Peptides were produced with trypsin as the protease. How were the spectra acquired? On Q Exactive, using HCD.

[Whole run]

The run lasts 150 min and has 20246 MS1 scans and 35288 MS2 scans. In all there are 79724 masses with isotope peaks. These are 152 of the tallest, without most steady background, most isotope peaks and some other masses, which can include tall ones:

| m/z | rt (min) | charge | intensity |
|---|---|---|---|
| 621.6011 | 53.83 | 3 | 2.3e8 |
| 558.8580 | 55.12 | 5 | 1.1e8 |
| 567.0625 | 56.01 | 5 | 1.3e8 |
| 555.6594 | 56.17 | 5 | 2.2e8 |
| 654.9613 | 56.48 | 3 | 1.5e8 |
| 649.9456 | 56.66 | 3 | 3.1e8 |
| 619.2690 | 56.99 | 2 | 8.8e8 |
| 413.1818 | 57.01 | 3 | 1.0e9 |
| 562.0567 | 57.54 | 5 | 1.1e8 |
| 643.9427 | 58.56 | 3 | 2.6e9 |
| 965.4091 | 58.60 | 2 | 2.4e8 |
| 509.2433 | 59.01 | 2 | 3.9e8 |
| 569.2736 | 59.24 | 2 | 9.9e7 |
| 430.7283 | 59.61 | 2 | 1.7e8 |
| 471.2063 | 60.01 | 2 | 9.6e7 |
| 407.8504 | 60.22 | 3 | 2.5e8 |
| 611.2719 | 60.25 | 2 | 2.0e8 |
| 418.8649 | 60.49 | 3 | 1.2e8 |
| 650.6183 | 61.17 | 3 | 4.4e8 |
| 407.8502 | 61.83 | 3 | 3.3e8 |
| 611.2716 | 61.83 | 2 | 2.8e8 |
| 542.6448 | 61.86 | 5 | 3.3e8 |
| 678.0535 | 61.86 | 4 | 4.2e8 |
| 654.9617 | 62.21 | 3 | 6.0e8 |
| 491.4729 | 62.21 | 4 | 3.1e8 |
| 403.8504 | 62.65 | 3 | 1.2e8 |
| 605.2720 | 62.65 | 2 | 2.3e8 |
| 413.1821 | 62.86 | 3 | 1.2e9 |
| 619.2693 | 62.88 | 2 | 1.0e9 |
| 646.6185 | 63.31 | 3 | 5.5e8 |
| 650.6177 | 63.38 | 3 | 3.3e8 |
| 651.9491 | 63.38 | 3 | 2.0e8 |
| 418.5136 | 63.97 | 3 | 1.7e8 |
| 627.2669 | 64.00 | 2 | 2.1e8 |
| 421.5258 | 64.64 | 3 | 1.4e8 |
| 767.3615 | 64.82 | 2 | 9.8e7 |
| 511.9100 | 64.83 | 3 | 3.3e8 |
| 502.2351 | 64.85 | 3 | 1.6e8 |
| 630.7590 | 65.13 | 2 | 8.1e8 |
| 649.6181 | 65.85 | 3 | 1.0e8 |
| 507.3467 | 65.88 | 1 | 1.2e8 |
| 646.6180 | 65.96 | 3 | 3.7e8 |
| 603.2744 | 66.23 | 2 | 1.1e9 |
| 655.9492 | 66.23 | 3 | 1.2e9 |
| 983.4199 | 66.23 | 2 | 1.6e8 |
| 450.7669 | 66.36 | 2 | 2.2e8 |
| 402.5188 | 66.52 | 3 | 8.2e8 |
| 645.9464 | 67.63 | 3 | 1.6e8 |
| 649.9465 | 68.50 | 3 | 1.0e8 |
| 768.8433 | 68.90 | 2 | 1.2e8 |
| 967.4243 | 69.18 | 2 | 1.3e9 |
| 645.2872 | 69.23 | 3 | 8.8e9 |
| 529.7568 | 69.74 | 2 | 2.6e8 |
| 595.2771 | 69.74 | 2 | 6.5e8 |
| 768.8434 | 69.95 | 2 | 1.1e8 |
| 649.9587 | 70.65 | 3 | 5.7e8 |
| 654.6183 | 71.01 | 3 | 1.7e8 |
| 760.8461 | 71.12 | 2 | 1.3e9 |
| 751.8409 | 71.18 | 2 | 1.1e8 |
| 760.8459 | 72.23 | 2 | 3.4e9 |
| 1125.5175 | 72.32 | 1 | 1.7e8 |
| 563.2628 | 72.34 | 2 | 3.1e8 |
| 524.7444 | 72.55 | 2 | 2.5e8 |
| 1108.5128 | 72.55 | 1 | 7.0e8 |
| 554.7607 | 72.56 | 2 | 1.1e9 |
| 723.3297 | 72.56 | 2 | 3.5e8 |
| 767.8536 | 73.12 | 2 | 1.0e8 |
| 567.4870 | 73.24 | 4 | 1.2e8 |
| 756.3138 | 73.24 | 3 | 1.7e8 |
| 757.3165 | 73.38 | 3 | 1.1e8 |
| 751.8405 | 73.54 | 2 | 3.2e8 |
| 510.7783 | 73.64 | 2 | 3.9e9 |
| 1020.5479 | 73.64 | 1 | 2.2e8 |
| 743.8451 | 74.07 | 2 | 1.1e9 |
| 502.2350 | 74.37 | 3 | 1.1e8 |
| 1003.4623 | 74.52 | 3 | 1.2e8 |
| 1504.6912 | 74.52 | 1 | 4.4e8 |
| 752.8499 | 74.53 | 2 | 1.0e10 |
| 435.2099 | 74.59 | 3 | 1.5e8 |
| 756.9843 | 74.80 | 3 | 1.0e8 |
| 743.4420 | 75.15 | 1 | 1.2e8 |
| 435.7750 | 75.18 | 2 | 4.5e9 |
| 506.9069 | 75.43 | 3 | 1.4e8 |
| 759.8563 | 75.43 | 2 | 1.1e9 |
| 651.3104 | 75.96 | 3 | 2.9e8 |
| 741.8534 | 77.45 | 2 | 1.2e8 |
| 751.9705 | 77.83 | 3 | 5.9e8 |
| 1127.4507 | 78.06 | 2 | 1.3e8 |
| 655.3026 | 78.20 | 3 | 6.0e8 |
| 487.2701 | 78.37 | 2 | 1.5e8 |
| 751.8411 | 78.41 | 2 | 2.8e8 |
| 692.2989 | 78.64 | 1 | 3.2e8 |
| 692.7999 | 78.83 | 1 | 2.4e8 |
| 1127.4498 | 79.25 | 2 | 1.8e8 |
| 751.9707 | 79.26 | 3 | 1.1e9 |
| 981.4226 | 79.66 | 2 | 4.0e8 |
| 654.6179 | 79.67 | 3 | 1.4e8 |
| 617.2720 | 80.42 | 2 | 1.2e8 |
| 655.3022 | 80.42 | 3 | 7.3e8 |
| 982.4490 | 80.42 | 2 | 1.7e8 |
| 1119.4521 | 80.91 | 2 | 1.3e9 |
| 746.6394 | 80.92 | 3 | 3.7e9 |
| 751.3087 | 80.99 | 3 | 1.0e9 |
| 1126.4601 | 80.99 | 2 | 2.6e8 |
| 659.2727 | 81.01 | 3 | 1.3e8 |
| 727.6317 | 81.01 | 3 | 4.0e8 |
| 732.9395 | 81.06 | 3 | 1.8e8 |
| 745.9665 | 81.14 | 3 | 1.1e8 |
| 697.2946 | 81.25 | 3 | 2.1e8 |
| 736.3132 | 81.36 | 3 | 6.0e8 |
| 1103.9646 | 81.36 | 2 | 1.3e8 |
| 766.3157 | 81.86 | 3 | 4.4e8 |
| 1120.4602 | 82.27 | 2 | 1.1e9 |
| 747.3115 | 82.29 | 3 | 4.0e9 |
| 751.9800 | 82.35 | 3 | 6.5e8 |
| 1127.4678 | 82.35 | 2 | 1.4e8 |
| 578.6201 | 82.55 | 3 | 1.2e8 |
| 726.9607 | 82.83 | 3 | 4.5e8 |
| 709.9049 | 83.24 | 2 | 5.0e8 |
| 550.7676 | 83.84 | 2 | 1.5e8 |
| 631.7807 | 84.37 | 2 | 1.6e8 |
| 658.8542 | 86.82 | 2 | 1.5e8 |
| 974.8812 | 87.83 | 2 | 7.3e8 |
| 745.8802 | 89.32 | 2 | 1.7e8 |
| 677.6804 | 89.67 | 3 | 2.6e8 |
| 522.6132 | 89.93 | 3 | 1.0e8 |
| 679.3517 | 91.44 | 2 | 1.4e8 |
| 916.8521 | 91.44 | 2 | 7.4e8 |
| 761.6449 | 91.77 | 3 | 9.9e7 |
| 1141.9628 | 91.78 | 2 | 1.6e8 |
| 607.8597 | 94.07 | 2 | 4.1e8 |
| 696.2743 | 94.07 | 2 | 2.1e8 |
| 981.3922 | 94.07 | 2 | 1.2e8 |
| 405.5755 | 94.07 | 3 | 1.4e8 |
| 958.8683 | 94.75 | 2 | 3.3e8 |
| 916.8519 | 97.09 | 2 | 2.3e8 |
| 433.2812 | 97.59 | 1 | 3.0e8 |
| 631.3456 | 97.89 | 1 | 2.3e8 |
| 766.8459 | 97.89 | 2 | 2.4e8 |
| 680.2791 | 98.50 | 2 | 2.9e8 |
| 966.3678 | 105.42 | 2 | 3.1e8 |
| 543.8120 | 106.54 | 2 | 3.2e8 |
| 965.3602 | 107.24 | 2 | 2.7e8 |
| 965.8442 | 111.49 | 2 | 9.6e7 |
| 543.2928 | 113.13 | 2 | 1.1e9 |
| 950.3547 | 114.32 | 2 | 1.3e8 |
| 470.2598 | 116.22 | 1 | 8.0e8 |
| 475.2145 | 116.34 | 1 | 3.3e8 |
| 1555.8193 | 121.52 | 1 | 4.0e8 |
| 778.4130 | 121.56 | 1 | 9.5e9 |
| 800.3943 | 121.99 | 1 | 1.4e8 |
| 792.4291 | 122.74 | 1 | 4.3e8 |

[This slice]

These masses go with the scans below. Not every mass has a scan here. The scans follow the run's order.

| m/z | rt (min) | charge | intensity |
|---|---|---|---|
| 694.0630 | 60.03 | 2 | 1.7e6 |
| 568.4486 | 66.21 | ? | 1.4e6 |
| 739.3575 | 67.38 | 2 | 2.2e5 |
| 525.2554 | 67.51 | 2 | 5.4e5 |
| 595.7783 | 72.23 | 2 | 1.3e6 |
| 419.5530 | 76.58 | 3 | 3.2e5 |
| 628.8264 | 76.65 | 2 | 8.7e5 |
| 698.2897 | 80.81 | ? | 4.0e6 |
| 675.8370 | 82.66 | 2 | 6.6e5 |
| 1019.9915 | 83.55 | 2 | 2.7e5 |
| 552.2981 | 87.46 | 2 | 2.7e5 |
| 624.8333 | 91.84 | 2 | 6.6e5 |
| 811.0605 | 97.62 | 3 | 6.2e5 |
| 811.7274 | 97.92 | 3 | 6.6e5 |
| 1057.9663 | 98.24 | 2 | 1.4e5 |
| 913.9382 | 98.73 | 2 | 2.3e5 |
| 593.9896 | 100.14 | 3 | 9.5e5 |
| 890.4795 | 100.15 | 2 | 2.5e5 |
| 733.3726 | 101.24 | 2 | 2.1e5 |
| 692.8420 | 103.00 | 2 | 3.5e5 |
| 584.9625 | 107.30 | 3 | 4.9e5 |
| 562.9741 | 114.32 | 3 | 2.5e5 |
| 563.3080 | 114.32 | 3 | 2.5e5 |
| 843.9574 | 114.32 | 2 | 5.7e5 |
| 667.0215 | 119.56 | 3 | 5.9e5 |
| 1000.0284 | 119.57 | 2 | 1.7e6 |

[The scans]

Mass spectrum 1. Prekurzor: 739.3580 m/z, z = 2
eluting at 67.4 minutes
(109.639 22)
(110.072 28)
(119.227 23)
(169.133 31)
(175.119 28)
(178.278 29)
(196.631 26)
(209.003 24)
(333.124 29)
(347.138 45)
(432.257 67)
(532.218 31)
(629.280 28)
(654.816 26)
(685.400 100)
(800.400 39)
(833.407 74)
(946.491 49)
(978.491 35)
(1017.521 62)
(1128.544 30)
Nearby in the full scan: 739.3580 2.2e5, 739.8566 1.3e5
Sequence: NAM(ox)QAISSQNELR
Assignment confidence: 90%
Ions assigned: 175.119 [y1], 333.124 [b3], 347.138 [AM(ox)Q internal], 532.218 [b5], 833.407 [y7], 946.491 [y8], 1017.521 [y9], 1128.544 [y10-NH3]

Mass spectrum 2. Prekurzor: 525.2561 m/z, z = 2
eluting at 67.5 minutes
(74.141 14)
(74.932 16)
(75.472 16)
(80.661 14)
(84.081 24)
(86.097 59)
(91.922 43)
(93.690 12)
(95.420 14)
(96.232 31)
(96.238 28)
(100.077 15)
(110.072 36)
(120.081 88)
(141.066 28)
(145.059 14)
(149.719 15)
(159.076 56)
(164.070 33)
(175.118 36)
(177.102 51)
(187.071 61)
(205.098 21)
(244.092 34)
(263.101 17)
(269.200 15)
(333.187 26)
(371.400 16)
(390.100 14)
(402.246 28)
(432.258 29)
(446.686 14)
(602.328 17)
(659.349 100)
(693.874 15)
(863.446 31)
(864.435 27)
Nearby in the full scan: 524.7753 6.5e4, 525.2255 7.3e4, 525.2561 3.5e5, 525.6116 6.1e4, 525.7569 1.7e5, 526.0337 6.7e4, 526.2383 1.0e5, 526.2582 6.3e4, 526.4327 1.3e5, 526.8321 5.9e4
Sequence: GEGFGAEVQR
Assignment confidence: 99%
Ions assigned: 120.081 [imm F], 159.076 [a2], 175.118 [y1], 177.102 [GF-CO internal], 187.071 [b2], 205.098 [GF internal], 244.092 [b3], 402.246 [y3], 602.328 [y5], 659.349 [y6], 863.446 [y8]

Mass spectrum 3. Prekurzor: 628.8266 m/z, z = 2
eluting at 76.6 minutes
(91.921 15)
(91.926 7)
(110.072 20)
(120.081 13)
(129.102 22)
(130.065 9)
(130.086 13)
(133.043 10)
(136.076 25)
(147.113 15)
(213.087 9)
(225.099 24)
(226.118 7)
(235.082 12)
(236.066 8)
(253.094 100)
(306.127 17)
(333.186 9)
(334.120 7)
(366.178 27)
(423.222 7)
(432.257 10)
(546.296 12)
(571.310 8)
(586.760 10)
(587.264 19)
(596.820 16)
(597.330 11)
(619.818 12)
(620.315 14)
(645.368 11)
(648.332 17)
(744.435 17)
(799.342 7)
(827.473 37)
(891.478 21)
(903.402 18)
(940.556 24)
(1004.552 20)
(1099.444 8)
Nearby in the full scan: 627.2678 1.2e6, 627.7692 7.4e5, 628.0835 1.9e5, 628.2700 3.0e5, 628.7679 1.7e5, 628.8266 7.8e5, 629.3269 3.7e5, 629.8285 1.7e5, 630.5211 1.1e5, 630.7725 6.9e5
Sequence: DHLM(ox)VVNLSGR
Assignment confidence: 99%
Ions assigned: 110.072 [imm H], 225.099 [a2], 235.082 [b2-H2O], 253.094 [b2], 366.178 [b3], 432.257 [y4], 546.296 [y5], 571.310 [y10²⁺], 619.818 [prec-H2O²⁺], 620.315 [prec-NH3²⁺], 645.368 [y6], 744.435 [y7], 827.473 [y8-CH4SO], 891.478 [y8], 940.556 [y9-CH4SO], 1004.552 [y9]

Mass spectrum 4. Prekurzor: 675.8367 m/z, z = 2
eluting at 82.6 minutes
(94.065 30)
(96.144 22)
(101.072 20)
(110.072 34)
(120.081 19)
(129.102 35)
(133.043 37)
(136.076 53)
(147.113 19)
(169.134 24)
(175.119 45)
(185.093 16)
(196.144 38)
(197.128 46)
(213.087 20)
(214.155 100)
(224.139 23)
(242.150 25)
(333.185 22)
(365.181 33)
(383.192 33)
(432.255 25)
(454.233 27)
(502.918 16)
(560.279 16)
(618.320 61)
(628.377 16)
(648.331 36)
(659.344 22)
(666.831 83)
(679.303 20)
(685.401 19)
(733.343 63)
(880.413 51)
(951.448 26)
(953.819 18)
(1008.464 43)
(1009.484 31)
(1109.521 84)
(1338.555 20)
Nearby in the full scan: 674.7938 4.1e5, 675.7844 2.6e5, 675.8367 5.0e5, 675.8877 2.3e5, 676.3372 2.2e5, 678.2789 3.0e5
Sequence: QLTGAFDSNIER
Assignment confidence: 99%
Ions assigned: 101.072 [a1], 120.081 [imm F], 175.119 [y1], 214.155 [a2], 224.139 [b2-H2O], 242.150 [b2], 383.192 [b4-NH3], 454.233 [b5-NH3], 618.320 [b6], 666.831 [prec-H2O²⁺], 733.343 [b7], 880.413 [y7], 951.448 [y8], 1008.464 [y9], 1109.521 [y10]

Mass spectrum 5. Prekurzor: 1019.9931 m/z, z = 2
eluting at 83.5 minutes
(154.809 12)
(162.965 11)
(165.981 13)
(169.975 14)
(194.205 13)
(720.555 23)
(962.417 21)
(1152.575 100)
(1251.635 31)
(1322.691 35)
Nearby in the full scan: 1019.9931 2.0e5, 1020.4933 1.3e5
Sequence: VTEEEEAVGLDLAQHNER
Assignment confidence: 60%
Ions assigned: 1152.575 [y10], 1251.635 [y11], 1322.691 [y12]

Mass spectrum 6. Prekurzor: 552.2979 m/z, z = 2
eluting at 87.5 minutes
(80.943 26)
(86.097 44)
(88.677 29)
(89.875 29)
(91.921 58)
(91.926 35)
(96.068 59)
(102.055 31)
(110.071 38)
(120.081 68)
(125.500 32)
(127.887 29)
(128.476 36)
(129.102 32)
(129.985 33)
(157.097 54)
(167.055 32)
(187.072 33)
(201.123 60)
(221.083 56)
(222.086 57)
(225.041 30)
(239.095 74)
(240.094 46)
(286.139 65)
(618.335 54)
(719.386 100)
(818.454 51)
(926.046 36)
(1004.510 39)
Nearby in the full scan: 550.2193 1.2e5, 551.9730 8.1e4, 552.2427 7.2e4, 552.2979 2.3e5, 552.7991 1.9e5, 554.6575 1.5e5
Sequence: VGEVTC(cam)LLGR
Assignment confidence: 95%
Ions assigned: 86.097 [imm L/I], 102.055 [imm E], 129.102 [a2], 157.097 [b2], 286.139 [b3], 618.335 [y5], 719.386 [y6], 818.454 [y7], 1004.510 [y9]

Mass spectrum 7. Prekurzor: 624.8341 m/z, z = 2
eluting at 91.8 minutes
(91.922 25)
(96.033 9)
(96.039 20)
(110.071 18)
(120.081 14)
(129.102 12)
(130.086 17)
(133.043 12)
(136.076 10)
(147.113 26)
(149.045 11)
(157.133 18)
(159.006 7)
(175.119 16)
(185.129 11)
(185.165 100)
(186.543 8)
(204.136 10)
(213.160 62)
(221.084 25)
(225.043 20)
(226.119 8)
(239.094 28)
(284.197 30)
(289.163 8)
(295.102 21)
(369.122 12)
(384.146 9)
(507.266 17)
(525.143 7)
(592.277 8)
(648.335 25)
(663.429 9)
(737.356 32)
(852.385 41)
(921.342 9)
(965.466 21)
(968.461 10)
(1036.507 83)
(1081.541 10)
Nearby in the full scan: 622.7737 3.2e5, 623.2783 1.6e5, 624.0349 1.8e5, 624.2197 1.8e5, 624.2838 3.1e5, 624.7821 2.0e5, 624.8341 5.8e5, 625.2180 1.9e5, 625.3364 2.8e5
Sequence: LVALDTEFANR
Assignment confidence: 99%
Ions assigned: 120.081 [imm F], 157.133 [AL-CO internal], 175.119 [y1], 185.129 [AL internal], 185.165 [a2], 213.160 [b2], 284.197 [b3], 289.163 [y2], 507.266 [y4], 737.356 [y6], 852.385 [y7], 965.466 [y8], 1036.507 [y9]

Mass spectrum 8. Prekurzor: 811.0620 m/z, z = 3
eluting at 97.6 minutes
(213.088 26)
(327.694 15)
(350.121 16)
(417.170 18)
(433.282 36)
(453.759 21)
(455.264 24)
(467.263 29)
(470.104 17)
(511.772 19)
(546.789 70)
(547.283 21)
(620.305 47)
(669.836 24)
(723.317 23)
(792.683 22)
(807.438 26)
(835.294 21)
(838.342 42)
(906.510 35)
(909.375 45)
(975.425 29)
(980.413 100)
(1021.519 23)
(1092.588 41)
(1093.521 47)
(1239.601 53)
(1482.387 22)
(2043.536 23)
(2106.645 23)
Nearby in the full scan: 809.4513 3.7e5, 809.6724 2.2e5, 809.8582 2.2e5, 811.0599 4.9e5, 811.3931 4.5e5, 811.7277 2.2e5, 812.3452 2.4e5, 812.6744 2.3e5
Sequence: LASHGLDLVDAM(ox)VIAADSSASDEK
Assignment confidence: 90%
Ions assigned: 453.759 [b9²⁺], 546.789 [b11²⁺], 620.305 [b12²⁺], 669.836 [b13²⁺], 723.317 [y7], 807.438 [b8], 838.342 [y8], 906.510 [b9], 909.375 [y9], 980.413 [y10], 1021.519 [b10], 1092.588 [b11], 1093.521 [y11], 1239.601 [b12]

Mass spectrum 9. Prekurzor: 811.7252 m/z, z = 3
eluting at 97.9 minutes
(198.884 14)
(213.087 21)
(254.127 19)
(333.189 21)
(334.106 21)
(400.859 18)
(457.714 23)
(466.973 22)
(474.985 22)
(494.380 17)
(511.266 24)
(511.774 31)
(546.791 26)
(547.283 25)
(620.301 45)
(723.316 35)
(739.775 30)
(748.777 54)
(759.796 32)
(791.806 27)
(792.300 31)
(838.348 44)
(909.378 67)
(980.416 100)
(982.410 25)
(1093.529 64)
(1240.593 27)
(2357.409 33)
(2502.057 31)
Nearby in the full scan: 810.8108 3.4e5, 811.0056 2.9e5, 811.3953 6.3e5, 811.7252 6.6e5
Sequence: LASHGLDLVDAM(ox)VIAADSSASDEK selected as M+2
Assignment confidence: 90%
Ions assigned: 334.106 [DAM(ox) internal], 511.266 [b10²⁺], 546.791 [b11²⁺], 620.301 [b12²⁺], 723.316 [y7], 838.348 [y8], 909.378 [y9], 980.416 [y10]

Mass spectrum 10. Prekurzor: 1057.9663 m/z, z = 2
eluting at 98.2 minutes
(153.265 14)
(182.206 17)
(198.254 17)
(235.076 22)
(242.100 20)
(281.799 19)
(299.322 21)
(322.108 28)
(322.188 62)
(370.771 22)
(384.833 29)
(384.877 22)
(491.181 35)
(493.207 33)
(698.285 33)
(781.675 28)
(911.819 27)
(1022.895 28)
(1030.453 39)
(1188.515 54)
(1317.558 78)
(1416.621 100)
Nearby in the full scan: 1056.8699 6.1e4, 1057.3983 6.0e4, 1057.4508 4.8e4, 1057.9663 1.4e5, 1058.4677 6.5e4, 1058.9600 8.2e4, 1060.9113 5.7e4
Sequence: SM(ox)SYNVVEGTDVDTYDFR selected as M+1
Assignment confidence: 90%
Ions assigned: 235.076 [b2], 322.108 [b3], 322.188 [y2], 698.285 [b6], 1030.453 [y8], 1188.515 [y10], 1317.558 [y11], 1416.621 [y12]

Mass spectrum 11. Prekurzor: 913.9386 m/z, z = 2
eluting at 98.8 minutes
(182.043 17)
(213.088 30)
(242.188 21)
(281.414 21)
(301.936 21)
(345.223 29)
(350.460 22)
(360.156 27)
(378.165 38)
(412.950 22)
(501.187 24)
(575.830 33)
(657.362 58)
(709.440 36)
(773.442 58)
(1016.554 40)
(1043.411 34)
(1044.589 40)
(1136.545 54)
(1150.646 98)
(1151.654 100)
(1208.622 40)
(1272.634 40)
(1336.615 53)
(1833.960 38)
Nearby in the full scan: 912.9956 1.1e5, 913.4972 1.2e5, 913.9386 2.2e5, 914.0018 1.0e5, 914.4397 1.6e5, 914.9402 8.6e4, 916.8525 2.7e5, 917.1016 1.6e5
Sequence: ETFIAESEM(ox)PALM(ox)GLR
Assignment confidence: 90%
Ions assigned: 213.088 [b2-H2O], 345.223 [y3], 360.156 [b3-H2O], 378.165 [b3], 773.442 [y7], 1136.545 [y10], 1336.615 [y12]

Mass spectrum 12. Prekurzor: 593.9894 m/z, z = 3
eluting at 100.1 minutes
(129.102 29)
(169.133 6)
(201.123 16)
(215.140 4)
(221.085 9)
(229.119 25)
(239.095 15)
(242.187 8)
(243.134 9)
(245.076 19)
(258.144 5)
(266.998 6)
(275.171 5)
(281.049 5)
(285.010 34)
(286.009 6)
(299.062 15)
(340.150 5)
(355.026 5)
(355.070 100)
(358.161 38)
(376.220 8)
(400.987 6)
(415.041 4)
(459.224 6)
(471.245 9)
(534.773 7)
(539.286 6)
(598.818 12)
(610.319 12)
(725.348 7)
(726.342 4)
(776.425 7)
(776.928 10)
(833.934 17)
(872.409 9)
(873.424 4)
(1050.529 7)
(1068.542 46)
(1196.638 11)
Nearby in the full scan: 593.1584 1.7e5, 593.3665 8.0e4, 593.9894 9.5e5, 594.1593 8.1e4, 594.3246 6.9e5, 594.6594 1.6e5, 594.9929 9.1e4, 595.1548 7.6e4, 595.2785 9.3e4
Sequence: IDELIKPVFDAYTQK
Assignment confidence: 99%
Ions assigned: 129.102 [y1-H2O], 201.123 [a2], 215.140 [EL-CO internal], 229.119 [b2], 242.187 [IK internal], 243.134 [EL internal], 245.076 [DE internal], 258.144 [y2-NH3], 275.171 [y2], 340.150 [b3-H2O], 358.161 [b3], 376.220 [y3], 459.224 [PVFD internal], 471.245 [b4], 534.773 [y9²⁺], 539.286 [y4], 598.818 [y10²⁺], 610.319 [y5], 725.348 [y6], 776.425 [y13²⁺], 776.928 [y13²⁺ M+1], 833.934 [y14²⁺], 872.409 [y7], 1050.529 [y9-H2O], 1068.542 [y9], 1196.638 [y10]

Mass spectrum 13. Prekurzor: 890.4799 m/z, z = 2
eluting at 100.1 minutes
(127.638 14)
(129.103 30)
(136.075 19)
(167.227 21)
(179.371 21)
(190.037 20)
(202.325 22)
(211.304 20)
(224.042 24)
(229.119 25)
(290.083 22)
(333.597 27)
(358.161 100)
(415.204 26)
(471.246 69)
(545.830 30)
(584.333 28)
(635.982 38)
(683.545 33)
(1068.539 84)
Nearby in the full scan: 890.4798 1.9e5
The same neutral mass as scan 12, at another charge and at about the same time. Recurring here: scan 12's b2, b3, b4 and y9.
Sequence: IDELIKPVFDAYTQK
Assignment confidence: 90%
Ions assigned: 129.103 [y1-H2O], 136.075 [imm Y], 229.119 [b2], 358.161 [b3], 471.246 [b4], 584.333 [b5], 1068.539 [y9]

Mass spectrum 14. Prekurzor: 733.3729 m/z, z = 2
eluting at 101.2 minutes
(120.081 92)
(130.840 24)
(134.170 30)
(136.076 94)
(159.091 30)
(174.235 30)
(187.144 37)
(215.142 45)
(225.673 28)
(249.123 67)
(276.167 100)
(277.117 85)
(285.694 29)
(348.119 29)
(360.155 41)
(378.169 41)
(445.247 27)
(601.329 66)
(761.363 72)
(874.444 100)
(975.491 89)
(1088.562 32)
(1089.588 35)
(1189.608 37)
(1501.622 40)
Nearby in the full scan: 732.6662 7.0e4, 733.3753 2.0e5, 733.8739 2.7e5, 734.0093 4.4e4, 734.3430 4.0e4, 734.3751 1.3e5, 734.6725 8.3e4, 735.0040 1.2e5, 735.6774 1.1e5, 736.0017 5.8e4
Sequence: FETLTLC(cam)PIDTR
Assignment confidence: 99%
Ions assigned: 120.081 [imm F], 249.123 [a2], 276.167 [y2], 277.117 [b2], 360.155 [b3-H2O], 378.169 [b3], 601.329 [y5], 761.363 [y6], 874.444 [y7], 975.491 [y8], 1088.562 [y9], 1189.608 [y10]

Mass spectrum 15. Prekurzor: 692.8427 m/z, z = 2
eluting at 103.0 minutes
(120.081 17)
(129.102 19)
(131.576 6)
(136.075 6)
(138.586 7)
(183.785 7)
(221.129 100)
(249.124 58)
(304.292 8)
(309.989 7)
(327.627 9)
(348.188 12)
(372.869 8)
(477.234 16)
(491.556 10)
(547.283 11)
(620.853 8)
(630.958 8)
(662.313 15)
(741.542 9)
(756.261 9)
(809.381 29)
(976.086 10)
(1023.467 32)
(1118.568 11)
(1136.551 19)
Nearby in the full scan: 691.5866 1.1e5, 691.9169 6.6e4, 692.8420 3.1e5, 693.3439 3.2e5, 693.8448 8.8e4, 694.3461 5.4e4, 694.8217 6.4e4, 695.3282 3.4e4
Sequence: TFIDVFDAQSNK
Assignment confidence: 99%
Ions assigned: 120.081 [imm F], 129.102 [y1-H2O], 221.129 [a2], 249.124 [b2], 348.188 [y3], 477.234 [b4], 547.283 [y5], 662.313 [y6], 809.381 [y7], 1023.467 [y9], 1136.551 [y10]

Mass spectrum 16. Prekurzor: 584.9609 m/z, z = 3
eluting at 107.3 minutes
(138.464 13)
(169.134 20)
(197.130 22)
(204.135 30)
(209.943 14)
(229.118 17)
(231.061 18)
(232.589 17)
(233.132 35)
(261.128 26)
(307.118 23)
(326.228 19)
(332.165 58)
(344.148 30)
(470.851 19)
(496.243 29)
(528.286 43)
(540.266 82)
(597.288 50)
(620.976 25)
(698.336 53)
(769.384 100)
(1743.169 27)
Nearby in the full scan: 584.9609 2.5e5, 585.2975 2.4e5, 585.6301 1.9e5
Sequence: M(ox)IAPVLDDIATTYEGK
Assignment confidence: 99%
Ions assigned: 197.130 [b2-CH4SO], 204.135 [y2], 229.118 [LD internal], 231.061 [DD internal], 233.132 [a2], 261.128 [b2], 332.165 [b3], 344.148 [LDD internal], 496.243 [y4], 528.286 [b5], 540.266 [PVLDD internal], 597.288 [y5], 698.336 [y6], 769.384 [y7]

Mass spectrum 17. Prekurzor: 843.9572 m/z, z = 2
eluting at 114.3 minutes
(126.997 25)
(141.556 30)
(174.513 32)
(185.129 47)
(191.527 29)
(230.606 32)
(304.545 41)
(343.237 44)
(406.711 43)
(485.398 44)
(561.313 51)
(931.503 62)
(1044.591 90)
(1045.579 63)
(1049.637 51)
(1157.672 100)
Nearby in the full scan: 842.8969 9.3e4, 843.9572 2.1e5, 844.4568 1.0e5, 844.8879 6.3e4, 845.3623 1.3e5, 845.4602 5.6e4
Sequence: IAESEIIEQLPAAFR
Assignment confidence: 90%
Ions assigned: 185.129 [b2], 561.313 [y5], 931.503 [y8], 1044.591 [y9], 1157.672 [y10]

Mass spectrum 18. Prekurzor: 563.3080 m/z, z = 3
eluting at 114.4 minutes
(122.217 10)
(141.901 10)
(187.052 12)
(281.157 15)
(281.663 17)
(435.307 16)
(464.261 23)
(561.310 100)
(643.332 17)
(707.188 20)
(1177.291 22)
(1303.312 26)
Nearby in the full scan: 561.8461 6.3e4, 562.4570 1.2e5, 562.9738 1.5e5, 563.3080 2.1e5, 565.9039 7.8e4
Sequence: IAESEIIEQLPAAFR selected as M+1
Assignment confidence: 60%
Ions assigned: 281.157 [y5²⁺], 464.261 [y4], 561.310 [y5], 643.332 [b6]

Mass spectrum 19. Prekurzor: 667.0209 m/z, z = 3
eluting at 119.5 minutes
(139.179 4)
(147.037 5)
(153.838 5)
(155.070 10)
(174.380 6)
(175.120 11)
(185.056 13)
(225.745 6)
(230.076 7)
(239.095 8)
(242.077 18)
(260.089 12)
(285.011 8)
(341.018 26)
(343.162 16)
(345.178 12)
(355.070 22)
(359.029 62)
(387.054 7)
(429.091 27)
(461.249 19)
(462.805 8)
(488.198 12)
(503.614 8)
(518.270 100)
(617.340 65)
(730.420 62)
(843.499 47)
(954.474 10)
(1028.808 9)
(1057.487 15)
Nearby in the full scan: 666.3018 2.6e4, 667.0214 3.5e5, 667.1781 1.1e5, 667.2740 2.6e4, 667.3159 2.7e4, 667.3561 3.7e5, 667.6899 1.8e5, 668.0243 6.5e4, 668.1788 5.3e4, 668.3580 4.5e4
Sequence: DAGIDVGSINDVILVGGQTR
Assignment confidence: 90%
Ions assigned: 175.120 [y1], 230.076 [ND internal], 343.162 [IND internal], 461.249 [y4], 518.270 [y5], 617.340 [y6], 730.420 [y7], 843.499 [y8], 1057.487 [b11]

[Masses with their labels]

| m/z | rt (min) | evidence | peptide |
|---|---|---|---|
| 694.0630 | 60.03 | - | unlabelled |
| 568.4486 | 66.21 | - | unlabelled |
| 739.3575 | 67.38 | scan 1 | NAM(ox)QAISSQNELR |
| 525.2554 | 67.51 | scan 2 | GEGFGAEVQR |
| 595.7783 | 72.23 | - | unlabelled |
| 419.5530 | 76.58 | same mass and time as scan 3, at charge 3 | DHLM(ox)VVNLSGR |
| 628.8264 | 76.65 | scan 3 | DHLM(ox)VVNLSGR |
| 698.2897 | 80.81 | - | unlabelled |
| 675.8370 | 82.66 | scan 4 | QLTGAFDSNIER |
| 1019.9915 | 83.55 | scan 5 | VTEEEEAVGLDLAQHNER (uncertain) |
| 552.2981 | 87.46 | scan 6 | VGEVTC(cam)LLGR |
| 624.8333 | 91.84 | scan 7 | LVALDTEFANR |
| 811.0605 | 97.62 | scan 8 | LASHGLDLVDAM(ox)VIAADSSASDEK |
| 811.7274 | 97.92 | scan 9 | LASHGLDLVDAM(ox)VIAADSSASDEK selected as M+2 |
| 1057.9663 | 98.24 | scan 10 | SM(ox)SYNVVEGTDVDTYDFR selected as M+1 |
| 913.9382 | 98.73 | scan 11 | ETFIAESEM(ox)PALM(ox)GLR |
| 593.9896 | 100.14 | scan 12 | IDELIKPVFDAYTQK |
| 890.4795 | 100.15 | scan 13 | IDELIKPVFDAYTQK |
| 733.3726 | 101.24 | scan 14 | FETLTLC(cam)PIDTR |
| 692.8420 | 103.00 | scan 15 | TFIDVFDAQSNK |
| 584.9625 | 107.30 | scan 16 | M(ox)IAPVLDDIATTYEGK |
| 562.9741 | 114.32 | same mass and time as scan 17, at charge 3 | IAESEIIEQLPAAFR |
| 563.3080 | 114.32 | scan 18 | IAESEIIEQLPAAFR selected as M+1 (uncertain) |
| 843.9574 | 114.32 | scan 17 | IAESEIIEQLPAAFR |
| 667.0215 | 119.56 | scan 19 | DAGIDVGSINDVILVGGQTR |
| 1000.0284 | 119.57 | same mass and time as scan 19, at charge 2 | DAGIDVGSINDVILVGGQTR |